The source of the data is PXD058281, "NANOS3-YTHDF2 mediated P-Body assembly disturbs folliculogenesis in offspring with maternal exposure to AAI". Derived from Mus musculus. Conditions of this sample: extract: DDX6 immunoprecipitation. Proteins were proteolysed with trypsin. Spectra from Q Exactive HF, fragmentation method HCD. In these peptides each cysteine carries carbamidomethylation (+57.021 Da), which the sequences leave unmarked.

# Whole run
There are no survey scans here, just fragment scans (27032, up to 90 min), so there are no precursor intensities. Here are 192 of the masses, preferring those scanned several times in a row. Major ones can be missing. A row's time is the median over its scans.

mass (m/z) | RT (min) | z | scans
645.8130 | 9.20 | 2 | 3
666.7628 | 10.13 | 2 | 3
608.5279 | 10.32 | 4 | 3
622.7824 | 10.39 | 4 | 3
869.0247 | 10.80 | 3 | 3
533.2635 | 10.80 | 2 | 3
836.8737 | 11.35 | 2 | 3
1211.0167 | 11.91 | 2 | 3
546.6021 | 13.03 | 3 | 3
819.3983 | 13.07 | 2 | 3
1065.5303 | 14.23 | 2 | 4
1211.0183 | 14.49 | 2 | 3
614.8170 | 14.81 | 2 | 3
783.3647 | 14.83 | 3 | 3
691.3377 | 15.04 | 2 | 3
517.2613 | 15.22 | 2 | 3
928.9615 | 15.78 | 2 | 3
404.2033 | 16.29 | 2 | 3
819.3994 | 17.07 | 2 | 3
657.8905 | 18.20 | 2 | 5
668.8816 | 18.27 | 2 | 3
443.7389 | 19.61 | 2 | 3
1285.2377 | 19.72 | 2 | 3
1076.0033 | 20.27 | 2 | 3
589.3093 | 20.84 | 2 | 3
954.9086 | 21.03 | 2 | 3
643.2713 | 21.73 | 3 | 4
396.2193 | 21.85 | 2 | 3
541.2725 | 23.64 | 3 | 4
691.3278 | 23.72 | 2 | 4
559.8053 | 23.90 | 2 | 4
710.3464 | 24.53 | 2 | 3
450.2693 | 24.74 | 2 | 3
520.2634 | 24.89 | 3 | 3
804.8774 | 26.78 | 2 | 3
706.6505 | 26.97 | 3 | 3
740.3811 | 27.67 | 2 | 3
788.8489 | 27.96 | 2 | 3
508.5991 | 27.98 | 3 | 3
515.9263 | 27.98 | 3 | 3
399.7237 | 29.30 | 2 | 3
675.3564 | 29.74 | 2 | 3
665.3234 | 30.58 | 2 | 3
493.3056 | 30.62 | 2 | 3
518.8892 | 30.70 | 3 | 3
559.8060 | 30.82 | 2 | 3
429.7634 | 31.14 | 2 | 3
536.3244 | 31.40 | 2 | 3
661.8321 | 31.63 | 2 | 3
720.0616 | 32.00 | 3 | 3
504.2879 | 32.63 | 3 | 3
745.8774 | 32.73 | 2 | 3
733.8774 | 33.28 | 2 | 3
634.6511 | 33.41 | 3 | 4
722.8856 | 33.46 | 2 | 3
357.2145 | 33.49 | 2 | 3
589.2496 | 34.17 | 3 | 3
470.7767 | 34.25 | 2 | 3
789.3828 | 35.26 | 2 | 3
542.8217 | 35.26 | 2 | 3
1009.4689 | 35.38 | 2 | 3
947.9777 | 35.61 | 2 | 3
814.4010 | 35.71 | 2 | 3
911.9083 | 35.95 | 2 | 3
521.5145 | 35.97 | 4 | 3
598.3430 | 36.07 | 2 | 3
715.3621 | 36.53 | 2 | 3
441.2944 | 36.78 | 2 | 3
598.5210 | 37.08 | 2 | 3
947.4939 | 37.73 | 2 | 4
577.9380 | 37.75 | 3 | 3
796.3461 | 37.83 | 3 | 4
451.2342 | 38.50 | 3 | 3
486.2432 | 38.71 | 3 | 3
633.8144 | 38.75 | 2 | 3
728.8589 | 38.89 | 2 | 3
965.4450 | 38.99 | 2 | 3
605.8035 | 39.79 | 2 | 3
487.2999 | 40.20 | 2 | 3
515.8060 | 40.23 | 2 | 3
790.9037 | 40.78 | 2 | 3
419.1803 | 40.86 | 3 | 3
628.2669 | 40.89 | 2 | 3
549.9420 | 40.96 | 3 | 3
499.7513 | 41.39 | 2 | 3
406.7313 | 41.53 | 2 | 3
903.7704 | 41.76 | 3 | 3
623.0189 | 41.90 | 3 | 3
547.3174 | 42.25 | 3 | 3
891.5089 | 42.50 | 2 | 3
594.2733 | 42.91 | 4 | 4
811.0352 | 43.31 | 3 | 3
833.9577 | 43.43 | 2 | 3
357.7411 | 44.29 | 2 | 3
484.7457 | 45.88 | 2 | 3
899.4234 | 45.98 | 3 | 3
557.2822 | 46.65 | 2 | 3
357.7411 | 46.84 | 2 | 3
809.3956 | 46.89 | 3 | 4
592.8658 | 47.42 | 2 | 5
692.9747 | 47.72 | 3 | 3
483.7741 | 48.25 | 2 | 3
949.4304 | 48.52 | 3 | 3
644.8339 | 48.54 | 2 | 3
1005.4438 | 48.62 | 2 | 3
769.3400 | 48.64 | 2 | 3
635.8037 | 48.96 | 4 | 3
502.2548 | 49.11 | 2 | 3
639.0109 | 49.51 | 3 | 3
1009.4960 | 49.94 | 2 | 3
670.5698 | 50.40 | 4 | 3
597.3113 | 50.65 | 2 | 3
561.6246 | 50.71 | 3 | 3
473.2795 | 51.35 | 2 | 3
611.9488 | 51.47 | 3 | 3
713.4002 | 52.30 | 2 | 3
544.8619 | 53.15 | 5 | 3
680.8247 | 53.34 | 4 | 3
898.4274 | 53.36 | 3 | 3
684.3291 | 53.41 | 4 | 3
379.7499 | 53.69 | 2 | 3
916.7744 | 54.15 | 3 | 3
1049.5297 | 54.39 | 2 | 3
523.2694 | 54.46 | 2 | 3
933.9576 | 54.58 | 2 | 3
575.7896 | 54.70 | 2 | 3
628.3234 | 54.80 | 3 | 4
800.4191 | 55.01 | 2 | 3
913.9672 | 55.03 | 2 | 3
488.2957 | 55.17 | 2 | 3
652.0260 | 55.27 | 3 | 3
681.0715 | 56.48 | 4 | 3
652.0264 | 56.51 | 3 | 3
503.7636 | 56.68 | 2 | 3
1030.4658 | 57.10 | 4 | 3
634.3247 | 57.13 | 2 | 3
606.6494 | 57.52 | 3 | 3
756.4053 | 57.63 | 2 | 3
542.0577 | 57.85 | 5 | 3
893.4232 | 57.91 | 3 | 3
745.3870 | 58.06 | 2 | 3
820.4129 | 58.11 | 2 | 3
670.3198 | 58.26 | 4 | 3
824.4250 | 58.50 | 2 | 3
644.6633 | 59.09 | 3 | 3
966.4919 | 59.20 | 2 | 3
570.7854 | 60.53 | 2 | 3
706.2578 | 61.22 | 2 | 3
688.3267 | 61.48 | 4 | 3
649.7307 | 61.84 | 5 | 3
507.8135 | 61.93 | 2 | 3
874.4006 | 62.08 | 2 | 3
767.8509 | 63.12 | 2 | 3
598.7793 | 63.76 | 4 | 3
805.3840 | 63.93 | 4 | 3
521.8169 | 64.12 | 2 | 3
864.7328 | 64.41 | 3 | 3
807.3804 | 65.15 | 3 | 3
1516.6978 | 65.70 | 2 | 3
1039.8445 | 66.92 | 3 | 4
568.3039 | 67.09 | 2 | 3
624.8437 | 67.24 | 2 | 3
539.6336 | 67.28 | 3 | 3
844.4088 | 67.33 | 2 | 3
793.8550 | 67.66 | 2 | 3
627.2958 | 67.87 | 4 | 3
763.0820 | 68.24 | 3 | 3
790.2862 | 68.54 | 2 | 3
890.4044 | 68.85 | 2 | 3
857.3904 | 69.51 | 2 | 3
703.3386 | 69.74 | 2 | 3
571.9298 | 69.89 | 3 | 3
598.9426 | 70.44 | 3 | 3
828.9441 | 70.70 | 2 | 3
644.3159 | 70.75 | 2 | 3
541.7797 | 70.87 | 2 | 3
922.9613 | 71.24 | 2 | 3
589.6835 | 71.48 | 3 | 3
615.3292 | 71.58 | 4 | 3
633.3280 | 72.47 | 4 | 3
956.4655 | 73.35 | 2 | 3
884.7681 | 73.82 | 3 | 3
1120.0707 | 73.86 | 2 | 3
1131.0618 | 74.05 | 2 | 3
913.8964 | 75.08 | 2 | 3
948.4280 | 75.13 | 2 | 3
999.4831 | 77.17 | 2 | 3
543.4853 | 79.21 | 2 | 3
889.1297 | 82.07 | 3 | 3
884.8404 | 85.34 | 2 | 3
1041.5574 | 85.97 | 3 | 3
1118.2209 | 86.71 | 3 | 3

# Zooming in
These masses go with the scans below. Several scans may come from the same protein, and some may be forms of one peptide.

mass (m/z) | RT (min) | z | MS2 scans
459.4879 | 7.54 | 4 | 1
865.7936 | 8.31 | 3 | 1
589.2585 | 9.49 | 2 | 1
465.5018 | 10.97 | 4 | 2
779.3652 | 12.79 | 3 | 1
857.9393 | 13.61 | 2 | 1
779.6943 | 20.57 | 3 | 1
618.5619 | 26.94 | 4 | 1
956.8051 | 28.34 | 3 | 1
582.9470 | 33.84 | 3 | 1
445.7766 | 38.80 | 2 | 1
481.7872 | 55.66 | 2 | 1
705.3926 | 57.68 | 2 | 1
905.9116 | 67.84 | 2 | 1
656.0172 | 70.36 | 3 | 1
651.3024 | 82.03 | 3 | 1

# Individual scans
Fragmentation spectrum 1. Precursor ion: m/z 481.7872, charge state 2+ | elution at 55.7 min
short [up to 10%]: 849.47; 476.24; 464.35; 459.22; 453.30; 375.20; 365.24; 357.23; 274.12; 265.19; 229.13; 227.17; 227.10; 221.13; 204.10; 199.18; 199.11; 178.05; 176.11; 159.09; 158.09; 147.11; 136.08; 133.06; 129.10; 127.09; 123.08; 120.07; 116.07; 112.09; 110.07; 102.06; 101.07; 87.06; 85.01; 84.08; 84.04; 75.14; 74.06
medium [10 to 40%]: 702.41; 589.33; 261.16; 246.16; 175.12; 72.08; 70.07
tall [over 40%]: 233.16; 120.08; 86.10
Sequences that fit:
1. LFILTEAR - 99%
Protein: Isoleucine--tRNA ligase, cytoplasmic (Iars1, Q8BU30)
Peaks accounted for: 74.06 = Imm-T, 84.04 = Imm-E-H2O, 86.10 = Imm-L/I, 102.06 = Imm-E, 112.09 = Imm-R-NH3, 120.08 = Imm-F, 158.09 = y1-NH3, 175.12 = y1, 199.18 = IL-CO internal, 227.17 = IL internal, 229.13 = y2-NH3, 233.16 = a2, 246.16 = y2, 261.16 = b2, 375.20 = y3, 459.22 = y4-NH3, 476.24 = y4, 589.33 = y5, 702.41 = y6, 849.47 = y7

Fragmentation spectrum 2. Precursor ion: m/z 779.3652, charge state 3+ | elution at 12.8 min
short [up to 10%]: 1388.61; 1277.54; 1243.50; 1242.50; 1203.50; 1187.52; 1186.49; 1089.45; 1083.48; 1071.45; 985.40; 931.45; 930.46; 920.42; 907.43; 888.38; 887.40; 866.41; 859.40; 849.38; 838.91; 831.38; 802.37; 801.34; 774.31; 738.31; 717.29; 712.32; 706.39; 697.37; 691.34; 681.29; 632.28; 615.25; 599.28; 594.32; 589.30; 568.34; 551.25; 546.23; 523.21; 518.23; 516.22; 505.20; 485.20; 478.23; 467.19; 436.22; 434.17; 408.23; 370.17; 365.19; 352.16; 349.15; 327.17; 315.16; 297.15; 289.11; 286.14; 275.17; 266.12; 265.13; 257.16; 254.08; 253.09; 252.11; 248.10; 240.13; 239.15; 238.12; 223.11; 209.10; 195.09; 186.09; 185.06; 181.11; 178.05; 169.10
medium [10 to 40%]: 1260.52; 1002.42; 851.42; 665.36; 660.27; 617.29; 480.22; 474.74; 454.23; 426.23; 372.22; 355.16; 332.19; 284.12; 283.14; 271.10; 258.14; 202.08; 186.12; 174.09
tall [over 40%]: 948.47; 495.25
Sequences that fit:
1. NSSYAHGGLDSNGKPADAVYGQK - 99%
Protein: Ras GTPase-activating protein-binding protein 1 (G3bp1, P97855)
Peaks accounted for: 169.10 = PA internal, 174.09 = a2, 181.11 = AH-CO internal, 185.06 = b2-NH3, 186.09 = GQ internal, 186.12 = GK internal, 195.09 = HG internal, 202.08 = b2, 209.10 = AH internal, 252.11 = HGG internal, 257.16 = y2-H2O, 258.14 = y2-NH3, 271.10 = b3-H2O, 275.17 = y2, 284.12 = PAD internal, 286.14 = GLD internal, 289.11 = b3, 315.16 = y3-NH3, 332.19 = y3, 349.15 = YGQ internal, 355.16 = PADA internal, 365.19 = HGGL internal, 434.17 = b4-H2O, 454.23 = PADAV internal, 474.74 = y9 2+, 478.23 = y4-NH3, 495.25 = y4, 505.20 = b5-H2O, 523.21 = b5, 594.32 = y5, 617.29 = PADAVY internal, 632.28 = a6, 660.27 = b6, 665.36 = y6, 717.29 = b7, 774.31 = b8, 838.91 = y17 2+, 851.42 = y8, 859.40 = a9, 887.40 = b9, 907.43 = y18 2+, 930.46 = y9-H2O, 931.45 = y9-NH3, 948.47 = y9, 985.40 = b10-NH3, 1002.42 = b10, 1071.45 = b11-H2O, 1089.45 = b11, 1203.50 = b12, 1242.50 = b13-H2O, 1243.50 = b13-NH3, 1260.52 = b13, 1388.61 = b14

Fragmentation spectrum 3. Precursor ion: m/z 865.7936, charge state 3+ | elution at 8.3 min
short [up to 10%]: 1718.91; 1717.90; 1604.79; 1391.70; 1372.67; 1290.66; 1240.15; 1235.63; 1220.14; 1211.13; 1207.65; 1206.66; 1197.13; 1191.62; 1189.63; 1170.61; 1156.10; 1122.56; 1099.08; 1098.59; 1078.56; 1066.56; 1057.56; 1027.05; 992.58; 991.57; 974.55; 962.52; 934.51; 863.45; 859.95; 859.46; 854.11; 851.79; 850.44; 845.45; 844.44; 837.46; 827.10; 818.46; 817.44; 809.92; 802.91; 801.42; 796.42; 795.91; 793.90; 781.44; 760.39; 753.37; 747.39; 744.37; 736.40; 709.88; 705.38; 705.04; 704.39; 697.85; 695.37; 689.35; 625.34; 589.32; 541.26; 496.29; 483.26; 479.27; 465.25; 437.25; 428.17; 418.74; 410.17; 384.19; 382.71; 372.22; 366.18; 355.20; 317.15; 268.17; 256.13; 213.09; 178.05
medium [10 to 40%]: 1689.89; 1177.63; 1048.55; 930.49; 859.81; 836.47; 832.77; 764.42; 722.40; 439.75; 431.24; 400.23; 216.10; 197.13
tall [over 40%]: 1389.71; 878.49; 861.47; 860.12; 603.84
Sequences that fit:
1. VPASQPRPESKPDSQIPPQRPQR - 99%
Protein: Ras GTPase-activating protein-binding protein 1 (G3bp1, P97855)
Peaks accounted for: 197.13 = b2, 213.09 = PD internal, 216.10 = SQ internal, 256.13 = PAS internal, 268.17 = b3, 355.20 = b4, 382.71 = y6-NH3 2+, 384.19 = PASQ internal, 400.23 = y3, 431.24 = y7-NH3 2+, 439.75 = y7 2+, 465.25 = b5-H2O, 479.27 = QPRP internal, 483.26 = b5, 496.29 = y8 2+, 541.26 = PDSQI internal, 589.32 = b11 2+, 603.84 = y10 2+, 695.37 = b13 2+, 704.39 = PPQRPQ internal, 709.88 = y12 2+, 736.40 = b7, 764.42 = y6-NH3, 781.44 = y6, 793.90 = b15-H2O 2+, 802.91 = b15 2+, 817.44 = y14 2+, 832.77 = y22 3+, 850.44 = b16-H2O 2+, 859.46 = b16 2+, 860.12 = precursor-NH3 3+, 861.47 = y7-NH3, 878.49 = y7, 930.49 = y16 2+, 934.51 = a9, 962.52 = b9, 974.55 = y8-NH3, 991.57 = y8, 992.58 = y8 isotope, 1048.55 = y18-NH3 2+, 1098.59 = b20 2+, 1099.08 = b20 2+ isotope, 1156.10 = y20-NH3 2+, 1177.63 = b11, 1189.63 = y10-NH3, 1191.62 = y21-NH3 2+, 1206.66 = y10, 1211.13 = b22 2+, 1240.15 = y22-NH3 2+, 1372.67 = b13-NH3, 1389.71 = b13, 1604.79 = b15, 1689.89 = a16, 1717.90 = b16, 1718.91 = b16 isotope

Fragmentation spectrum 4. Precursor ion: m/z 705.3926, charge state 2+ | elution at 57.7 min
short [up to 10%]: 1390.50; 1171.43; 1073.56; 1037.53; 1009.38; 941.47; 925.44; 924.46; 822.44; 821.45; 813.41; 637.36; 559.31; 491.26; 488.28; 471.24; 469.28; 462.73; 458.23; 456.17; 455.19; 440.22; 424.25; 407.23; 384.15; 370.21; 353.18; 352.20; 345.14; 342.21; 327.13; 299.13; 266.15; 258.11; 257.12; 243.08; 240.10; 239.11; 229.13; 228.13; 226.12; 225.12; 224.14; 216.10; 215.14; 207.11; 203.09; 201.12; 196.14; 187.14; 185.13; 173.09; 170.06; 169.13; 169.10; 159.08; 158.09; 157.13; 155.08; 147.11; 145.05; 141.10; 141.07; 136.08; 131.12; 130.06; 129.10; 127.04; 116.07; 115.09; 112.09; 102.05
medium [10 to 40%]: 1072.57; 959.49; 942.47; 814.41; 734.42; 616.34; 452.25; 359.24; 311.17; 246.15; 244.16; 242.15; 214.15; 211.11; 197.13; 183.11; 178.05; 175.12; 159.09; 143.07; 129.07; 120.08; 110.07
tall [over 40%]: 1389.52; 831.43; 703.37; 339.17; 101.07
Sequences that fit:
1. QLSFISPPAPQPK - 99%
Protein: U4/U6 small nuclear ribonucleoprotein Prp3 (Prpf3, Q922U1)
Peaks accounted for: 101.07 = a1, 120.08 = Imm-F, 129.10 = y1-H2O, 147.11 = y1, 214.15 = a2, 224.14 = b2-H2O, 225.12 = b2-NH3, 242.15 = b2, 244.16 = y2, 266.15 = PPA internal, 311.17 = b3-H2O, 353.18 = SPPA internal, 452.25 = y4-NH3, 469.28 = y4, 491.26 = PPAPQ internal, 637.36 = y6, 734.42 = y7, 821.45 = y8

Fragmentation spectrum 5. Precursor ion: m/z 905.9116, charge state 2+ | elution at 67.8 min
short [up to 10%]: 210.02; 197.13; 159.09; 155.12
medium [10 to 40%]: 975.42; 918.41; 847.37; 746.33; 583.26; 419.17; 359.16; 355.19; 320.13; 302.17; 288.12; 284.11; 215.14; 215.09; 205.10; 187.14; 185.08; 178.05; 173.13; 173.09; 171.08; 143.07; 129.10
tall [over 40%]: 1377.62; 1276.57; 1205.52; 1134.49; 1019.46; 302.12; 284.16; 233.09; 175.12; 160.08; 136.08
Sequences that fit:
1. SSSREKQSEDTNPESK with an M+2 precursor - 25%
2. ATDATPMPPPPSCPSER - 10%
3. SSSREKQSEDTN(+0.98)PESK with an M+1 precursor - 10%
Protein: Luc7-like protein 3 (Luc7l3, Q5SUF2), if the peptide is right
Peaks accounted for (first sequence): 129.10 = y1-H2O, 1019.46 = b9, 1134.49 = b10

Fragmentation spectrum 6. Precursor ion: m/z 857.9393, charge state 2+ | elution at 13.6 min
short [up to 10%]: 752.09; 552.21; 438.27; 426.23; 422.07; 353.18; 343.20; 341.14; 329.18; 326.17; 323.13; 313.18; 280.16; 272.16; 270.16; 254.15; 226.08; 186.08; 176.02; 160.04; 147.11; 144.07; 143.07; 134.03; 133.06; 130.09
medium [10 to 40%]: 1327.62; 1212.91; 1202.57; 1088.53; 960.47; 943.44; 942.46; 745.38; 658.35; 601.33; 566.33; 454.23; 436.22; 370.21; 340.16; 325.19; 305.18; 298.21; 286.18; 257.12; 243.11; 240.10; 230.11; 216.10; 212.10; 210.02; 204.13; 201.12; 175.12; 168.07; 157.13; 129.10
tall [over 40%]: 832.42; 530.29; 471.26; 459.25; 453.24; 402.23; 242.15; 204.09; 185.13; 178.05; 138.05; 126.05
Sequences that fit:
1. LALSQNQQSSGAAGPTGK - 99%
Protein: Luc7-like protein 3 (Luc7l3, Q5SUF2)
Peaks accounted for: 129.10 = y1-H2O, 130.09 = y1-NH3, 147.11 = y1, 157.13 = a2, 185.13 = b2, 204.13 = y2, 216.10 = SGA internal, 254.15 = ALS-H2O internal, 257.12 = GAAG internal, 272.16 = ALS internal, 298.21 = b3, 305.18 = y3, 329.18 = LSQ internal, 402.23 = y4, 459.25 = y5, 530.29 = y6, 601.33 = y7, 658.35 = y8, 745.38 = y9, 832.42 = y10, 942.46 = y11-H2O, 943.44 = y11-NH3, 960.47 = y11, 1088.53 = y12, 1202.57 = y13

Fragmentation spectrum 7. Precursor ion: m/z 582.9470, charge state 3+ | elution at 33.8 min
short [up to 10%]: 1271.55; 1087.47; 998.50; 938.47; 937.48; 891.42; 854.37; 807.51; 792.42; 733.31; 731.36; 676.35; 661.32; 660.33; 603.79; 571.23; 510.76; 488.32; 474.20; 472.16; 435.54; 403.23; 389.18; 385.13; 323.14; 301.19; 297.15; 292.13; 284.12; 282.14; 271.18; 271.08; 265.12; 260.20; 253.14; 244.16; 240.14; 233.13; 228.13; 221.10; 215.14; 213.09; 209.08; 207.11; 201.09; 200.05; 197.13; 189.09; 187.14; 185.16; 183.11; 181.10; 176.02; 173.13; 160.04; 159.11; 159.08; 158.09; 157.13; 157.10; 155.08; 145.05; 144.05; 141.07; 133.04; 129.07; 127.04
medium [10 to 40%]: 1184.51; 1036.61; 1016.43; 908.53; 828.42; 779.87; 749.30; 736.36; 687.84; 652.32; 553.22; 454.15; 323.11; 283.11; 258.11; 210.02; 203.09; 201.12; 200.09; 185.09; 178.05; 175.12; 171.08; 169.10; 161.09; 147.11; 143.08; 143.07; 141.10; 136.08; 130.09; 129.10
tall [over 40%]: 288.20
Sequences that fit:
1. STSPAPADVAPAQEDLR with a sodium ion in place of a proton (+21.982 Da) (unlocalised) - 90%
Protein: Ras GTPase-activating protein-binding protein 1 (G3bp1, P97855)
Peaks accounted for: 158.09 = y1-NH3, 161.09 = a2, 171.08 = b2-H2O, 175.12 = y1, 189.09 = b2, 240.14 = APA internal, 258.11 = b3-H2O, 271.18 = y2-NH3, 288.20 = y2, 297.15 = PAQ internal, 403.23 = y3, 603.79 = y11 2+, 652.32 = y12 2+, 660.33 = y5, 687.84 = y13 2+, 731.36 = y6, 736.36 = y14 2+, 749.30 = b8, 779.87 = y15 2+, 828.42 = y7

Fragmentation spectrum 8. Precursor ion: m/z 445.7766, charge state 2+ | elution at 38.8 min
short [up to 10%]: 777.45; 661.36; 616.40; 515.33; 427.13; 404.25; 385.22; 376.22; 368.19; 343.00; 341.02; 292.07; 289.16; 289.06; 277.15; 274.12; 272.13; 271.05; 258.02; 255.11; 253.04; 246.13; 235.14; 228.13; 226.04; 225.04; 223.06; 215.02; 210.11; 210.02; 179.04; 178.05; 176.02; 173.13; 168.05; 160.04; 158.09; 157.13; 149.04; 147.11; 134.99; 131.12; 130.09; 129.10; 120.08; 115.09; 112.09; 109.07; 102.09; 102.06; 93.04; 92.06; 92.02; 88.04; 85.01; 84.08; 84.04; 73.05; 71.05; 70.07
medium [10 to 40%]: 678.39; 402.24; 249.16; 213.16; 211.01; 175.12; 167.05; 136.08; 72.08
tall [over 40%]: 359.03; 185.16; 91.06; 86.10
Sequences that fit:
1. LVYILNR - 99%
Protein: Splicing factor 3B subunit 3 (Sf3b3, Q921M3)
Peaks accounted for: 72.08 = Imm-V, 86.10 = Imm-L/I, 112.09 = Imm-R-NH3, 136.08 = Imm-Y, 158.09 = y1-NH3, 175.12 = y1, 185.16 = a2, 213.16 = b2, 228.13 = LN internal, 249.16 = YI-CO internal, 272.13 = y2-NH3, 277.15 = YI internal, 289.16 = y2, 376.22 = b3, 385.22 = y3-NH3, 402.24 = y3, 515.33 = y4, 661.36 = y5-NH3, 678.39 = y5, 777.45 = y6

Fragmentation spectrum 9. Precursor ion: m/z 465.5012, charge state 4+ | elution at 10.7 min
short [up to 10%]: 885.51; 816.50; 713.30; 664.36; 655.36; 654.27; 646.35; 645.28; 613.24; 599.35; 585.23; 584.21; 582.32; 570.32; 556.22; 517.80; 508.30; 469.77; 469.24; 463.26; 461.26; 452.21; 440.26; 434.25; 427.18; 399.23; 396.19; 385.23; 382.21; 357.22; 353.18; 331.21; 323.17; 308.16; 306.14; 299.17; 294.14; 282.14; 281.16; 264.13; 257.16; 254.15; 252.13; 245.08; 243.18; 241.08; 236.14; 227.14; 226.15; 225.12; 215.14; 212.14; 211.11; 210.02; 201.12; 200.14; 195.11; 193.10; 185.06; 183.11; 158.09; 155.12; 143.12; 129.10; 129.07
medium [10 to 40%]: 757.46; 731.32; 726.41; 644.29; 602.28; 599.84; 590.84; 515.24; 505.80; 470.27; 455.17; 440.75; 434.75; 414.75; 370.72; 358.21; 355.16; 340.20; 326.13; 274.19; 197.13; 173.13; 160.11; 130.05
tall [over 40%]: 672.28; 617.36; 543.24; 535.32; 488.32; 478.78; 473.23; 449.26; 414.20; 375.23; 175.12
Sequences that fit: none found

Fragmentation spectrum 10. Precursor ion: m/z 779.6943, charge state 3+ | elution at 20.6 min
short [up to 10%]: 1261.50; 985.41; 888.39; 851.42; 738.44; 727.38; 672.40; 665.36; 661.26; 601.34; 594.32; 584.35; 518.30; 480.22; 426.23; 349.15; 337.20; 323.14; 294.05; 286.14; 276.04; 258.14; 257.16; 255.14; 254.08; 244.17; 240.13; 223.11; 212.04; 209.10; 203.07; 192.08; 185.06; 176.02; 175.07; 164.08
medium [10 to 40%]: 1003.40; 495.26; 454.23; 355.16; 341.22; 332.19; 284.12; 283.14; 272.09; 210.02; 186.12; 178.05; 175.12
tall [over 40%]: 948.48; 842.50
Relative to scan 2, the neutral mass is about 0.99 Da heavier. Recurring here: that scan's y3, y4, y5, y6, y8 and y9. Moved by the same mass: scan 2's b2 to 203.07, b6 to 661.26, b9 to 888.39, b13 to 1261.50.
Sequences that fit:
1. N(+0.98)SSYAHGGLDSNGKPADAVYGQK - 98%
Protein: Ras GTPase-activating protein-binding protein 1 (G3bp1, P97855)
Peaks accounted for: 175.07 = a2, 185.06 = b2-H2O, 203.07 = b2, 257.16 = y2-H2O, 258.14 = y2-NH3, 272.09 = b3-H2O, 284.12 = PAD internal, 286.14 = GLD internal, 332.19 = y3, 349.15 = YGQ internal, 355.16 = PADA internal, 454.23 = PADAV internal, 495.26 = y4, 594.32 = y5, 661.26 = b6, 665.36 = y6, 851.42 = y8, 888.39 = b9, 948.48 = y9, 985.41 = b10-H2O, 1261.50 = b13

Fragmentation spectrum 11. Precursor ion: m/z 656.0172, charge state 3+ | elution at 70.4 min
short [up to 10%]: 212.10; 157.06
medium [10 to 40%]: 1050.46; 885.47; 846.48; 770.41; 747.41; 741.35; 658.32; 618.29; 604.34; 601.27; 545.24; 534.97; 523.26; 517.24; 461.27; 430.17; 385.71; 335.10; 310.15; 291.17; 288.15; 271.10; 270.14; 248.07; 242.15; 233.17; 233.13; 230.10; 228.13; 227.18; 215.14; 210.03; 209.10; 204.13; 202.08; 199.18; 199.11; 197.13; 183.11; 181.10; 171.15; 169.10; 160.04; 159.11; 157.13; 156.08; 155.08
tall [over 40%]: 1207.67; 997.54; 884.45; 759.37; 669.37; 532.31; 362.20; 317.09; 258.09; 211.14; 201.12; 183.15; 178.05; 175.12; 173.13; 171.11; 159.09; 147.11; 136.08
Sequences that fit:
1. TPCSSLLPLLNTHAVASGK - 99%
Protein: SPATS2-like protein (Spats2l, Q91WJ7)
Peaks accounted for: 147.11 = y1, 171.11 = a2, 181.10 = b2-H2O, 199.11 = b2, 204.13 = y2, 242.15 = AVA internal, 270.14 = SSL-H2O internal, 288.15 = SSL internal, 291.17 = y3, 310.15 = THA internal, 317.09 = CSS-H2O internal, 335.10 = CSS internal, 362.20 = y4, 385.71 = y8 2+, 461.27 = y5, 532.31 = y6, 545.24 = PCSSL internal, 604.34 = y12 2+, 658.32 = PCSSLL internal, 669.37 = y7, 741.35 = b7-H2O, 759.37 = b7, 770.41 = y8, 884.45 = y9, 997.54 = y10, 1207.67 = y12

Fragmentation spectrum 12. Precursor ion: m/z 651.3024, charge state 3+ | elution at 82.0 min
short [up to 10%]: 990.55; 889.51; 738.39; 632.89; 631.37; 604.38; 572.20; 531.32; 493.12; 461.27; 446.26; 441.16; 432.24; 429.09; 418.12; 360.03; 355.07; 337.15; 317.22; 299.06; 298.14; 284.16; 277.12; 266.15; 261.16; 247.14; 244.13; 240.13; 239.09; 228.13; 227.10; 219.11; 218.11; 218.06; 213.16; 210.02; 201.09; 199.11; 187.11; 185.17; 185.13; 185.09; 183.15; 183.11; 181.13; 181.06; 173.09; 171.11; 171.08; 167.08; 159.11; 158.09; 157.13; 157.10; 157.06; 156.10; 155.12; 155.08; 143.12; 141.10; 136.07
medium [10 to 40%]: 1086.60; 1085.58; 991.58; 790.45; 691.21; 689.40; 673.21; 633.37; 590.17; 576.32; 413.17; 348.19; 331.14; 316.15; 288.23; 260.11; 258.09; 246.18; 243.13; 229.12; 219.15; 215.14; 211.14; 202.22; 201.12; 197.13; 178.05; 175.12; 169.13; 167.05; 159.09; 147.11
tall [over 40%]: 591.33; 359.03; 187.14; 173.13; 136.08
Sequences that fit:
1. PCCGDTPSSTVTLGCLVK - 99%
Peaks accounted for: 147.11 = y1, 246.18 = y2, 258.09 = b2, 418.12 = b3, 576.32 = y5, 590.17 = b5, 673.21 = b6-H2O, 689.40 = y6, 691.21 = b6, 790.45 = y7, 889.51 = y8

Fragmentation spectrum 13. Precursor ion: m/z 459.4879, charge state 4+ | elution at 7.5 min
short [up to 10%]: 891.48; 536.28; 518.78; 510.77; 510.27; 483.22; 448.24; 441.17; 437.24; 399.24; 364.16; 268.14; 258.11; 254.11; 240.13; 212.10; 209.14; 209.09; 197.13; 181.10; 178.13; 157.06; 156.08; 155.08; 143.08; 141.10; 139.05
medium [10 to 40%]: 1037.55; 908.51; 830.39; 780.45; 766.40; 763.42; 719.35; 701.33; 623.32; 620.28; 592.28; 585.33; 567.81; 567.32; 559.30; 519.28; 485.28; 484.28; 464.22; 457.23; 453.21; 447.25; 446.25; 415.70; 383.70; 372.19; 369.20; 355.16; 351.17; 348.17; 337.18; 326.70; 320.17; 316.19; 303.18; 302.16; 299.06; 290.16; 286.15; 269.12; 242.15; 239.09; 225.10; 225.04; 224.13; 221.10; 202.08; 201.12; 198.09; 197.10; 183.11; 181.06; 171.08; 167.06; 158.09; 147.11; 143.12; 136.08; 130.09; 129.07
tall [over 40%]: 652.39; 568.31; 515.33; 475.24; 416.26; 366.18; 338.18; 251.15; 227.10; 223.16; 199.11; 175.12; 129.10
Sequences that fit:
1. HLSHPEPEQQHVIQR - 99%
Protein: Apoptotic chromatin condensation inducer in the nucleus (Acin1, Q9JIX8)
Peaks accounted for: 158.09 = y1-NH3, 175.12 = y1, 183.11 = LS-H2O internal, 197.10 = SH-CO internal, 199.11 = PE-CO internal, 201.12 = LS internal, 209.09 = PE-H2O internal, 223.16 = a2, 225.10 = SH internal, 227.10 = PE internal, 242.15 = IQ internal, 251.15 = b2, 258.11 = EQ internal, 286.15 = y2-NH3, 303.18 = y2, 320.17 = b3-H2O, 326.70 = y5 2+, 338.18 = b3, 351.17 = b6 2+, 355.16 = PEQ internal, 364.16 = HPE internal, 399.24 = y3-NH3, 416.26 = y3, 446.25 = y7-NH3 2+, 447.25 = a4, 457.23 = b4-H2O, 464.22 = b8 2+, 475.24 = b4, 483.22 = PEQQ internal, 510.27 = y8-H2O 2+, 510.77 = y8-H2O 2+ isotope, 515.33 = y4, 519.28 = y8 2+, 559.30 = y9-NH3 2+, 567.81 = y9 2+, 568.31 = y9 2+ isotope, 592.28 = b10 2+, 620.28 = PEQQH internal, 623.32 = y10-H2O 2+, 652.39 = y5, 701.33 = b6, 719.35 = PEQQHV internal, 763.42 = y6-NH3, 780.45 = y6, 891.48 = y7-NH3, 908.51 = y7, 1037.55 = y8

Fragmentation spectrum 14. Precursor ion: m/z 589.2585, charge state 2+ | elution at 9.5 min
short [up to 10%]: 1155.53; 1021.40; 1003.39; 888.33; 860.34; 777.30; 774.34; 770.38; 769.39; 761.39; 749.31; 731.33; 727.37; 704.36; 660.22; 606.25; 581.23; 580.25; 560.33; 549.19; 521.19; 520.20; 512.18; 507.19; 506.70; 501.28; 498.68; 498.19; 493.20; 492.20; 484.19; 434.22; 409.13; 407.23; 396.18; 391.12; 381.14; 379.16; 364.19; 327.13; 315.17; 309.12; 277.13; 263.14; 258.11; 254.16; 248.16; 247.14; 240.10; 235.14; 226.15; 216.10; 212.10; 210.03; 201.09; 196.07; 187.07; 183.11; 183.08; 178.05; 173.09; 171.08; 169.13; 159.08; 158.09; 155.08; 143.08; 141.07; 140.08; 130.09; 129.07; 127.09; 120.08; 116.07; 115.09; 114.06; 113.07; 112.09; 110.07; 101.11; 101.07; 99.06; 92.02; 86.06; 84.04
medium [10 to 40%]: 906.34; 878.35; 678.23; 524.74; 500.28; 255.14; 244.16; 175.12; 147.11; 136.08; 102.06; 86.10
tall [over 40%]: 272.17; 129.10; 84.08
Sequences that fit:
1. EAGEPGDVEPR + a sodium ion in place of a proton (+21.982 Da) (site open) - 90%
Protein: Ras GTPase-activating protein-binding protein 1 (G3bp1, P97855)
Peaks accounted for: 84.04 = Imm-E-H2O, 102.06 = a1, 112.09 = Imm-R-NH3, 158.09 = y1-NH3, 173.09 = a2, 175.12 = y1, 183.08 = b2-H2O, 201.09 = b2, 240.10 = b3-H2O, 254.16 = y2-H2O, 255.14 = y2-NH3, 258.11 = b3, 272.17 = y2, 381.14 = a4, 391.12 = b4-H2O, 409.13 = b4, 500.28 = y4, 524.74 = y10 2+, 580.25 = precursor-H2O 2+, 660.22 = b7-H2O, 678.23 = b7, 749.31 = a8, 769.39 = y7, 777.30 = b8, 878.35 = a9, 888.33 = b9-H2O, 906.34 = b9, 1003.39 = b10

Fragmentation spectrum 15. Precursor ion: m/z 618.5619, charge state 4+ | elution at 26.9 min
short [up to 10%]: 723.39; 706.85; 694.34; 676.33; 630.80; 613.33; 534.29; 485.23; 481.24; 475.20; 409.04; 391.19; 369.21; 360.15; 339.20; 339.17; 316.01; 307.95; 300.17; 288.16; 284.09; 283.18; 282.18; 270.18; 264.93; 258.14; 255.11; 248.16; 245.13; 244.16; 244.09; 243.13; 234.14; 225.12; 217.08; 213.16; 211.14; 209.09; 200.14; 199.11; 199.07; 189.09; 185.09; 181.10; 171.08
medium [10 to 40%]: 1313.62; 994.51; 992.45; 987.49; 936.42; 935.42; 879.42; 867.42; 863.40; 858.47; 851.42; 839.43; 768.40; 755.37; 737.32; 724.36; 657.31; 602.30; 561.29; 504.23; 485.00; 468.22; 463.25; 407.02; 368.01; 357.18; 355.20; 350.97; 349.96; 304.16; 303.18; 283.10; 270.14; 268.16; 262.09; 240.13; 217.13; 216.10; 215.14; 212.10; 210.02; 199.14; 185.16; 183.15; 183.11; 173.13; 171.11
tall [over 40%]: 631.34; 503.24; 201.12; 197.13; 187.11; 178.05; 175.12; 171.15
Sequences that fit:
1. SVVSVTSSSQPVTCNVAHPATNTK - 90%
Peaks accounted for: 187.11 = b2, 248.16 = y2, 268.16 = b3-H2O, 270.14 = PAT internal, 288.16 = SVT internal, 355.20 = b4-H2O, 463.25 = y4, 475.20 = VTCN internal, 534.29 = y5, 613.33 = y6-H2O, 631.34 = y6, 657.31 = y12 2+, 706.85 = y13 2+, 755.37 = y14 2+, 768.40 = y7, 839.43 = y8, 1313.62 = y12

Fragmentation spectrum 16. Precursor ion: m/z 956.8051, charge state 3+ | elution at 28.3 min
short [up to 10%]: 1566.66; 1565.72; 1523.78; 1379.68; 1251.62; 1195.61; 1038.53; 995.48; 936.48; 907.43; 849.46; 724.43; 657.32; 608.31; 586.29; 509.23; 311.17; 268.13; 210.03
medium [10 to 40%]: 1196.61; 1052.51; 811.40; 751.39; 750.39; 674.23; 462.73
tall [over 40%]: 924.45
Sequences that fit:
1. GLP(+15.99)GPP(+15.99)GAVGPAGKDGEAGAQGAP(+15.99)GPAGPAGER - 30%
Protein: Collagen alpha-1(I) chain (Col1a1, P11087), if the peptide is right
Peaks accounted for: 268.13 = P(+15.99)GP internal, 462.73 = y10 2+, 509.23 = P(+15.99)GPP(+15.99)GA internal, 586.29 = y6, 608.31 = b7, 657.32 = y7, 811.40 = y9, 907.43 = y10-NH3, 924.45 = y10, 995.48 = y11, 1052.51 = y12, 1251.62 = y14, 1379.68 = y16, 1565.72 = y18

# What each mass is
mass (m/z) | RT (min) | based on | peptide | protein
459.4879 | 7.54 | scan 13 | HLSHPEPEQQHVIQR | Acin1
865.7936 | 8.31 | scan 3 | VPASQPRPESKPDSQIPPQRPQR | G3bp1
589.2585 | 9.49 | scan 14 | EAGEPGDVEPR with a sodium ion in place of a proton (+21.982 Da) (unlocalised) | G3bp1
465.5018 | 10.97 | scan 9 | unlabelled | -
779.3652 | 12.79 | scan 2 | NSSYAHGGLDSNGKPADAVYGQK | G3bp1
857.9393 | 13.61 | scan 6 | LALSQNQQSSGAAGPTGK | Luc7l3
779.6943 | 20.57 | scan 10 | N(+0.98)SSYAHGGLDSNGKPADAVYGQK | G3bp1
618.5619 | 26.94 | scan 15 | SVVSVTSSSQPVTCNVAHPATNTK | -
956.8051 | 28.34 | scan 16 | GLP(+15.99)GPP(+15.99)GAVGPAGKDGEAGAQGAP(+15.99)GPAGPAGER (only a guess) | Col1a1, if the peptide is right
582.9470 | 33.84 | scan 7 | STSPAPADVAPAQEDLR and a sodium ion in place of a proton (+21.982 Da), position not fixed by the fragments | G3bp1
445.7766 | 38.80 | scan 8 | LVYILNR | Sf3b3
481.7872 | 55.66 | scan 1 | LFILTEAR | Iars1
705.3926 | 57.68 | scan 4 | QLSFISPPAPQPK | Prpf3
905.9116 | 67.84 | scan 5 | SSSREKQSEDTNPESK with an M+2 precursor (only a guess) | Luc7l3, if the peptide is right
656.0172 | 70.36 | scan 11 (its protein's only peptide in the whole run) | TPCSSLLPLLNTHAVASGK | Spats2l (rests on one peptide)
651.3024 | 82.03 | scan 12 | PCCGDTPSSTVTLGCLVK | -

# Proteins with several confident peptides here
- Scans 2, 3, 7, 10 and 14: 4 peptides of Ras GTPase-activating protein-binding protein 1 (G3bp1, P97855). These scans cover residues 37-59, 229-245, 275-297 and 319-329 of its 465 residues.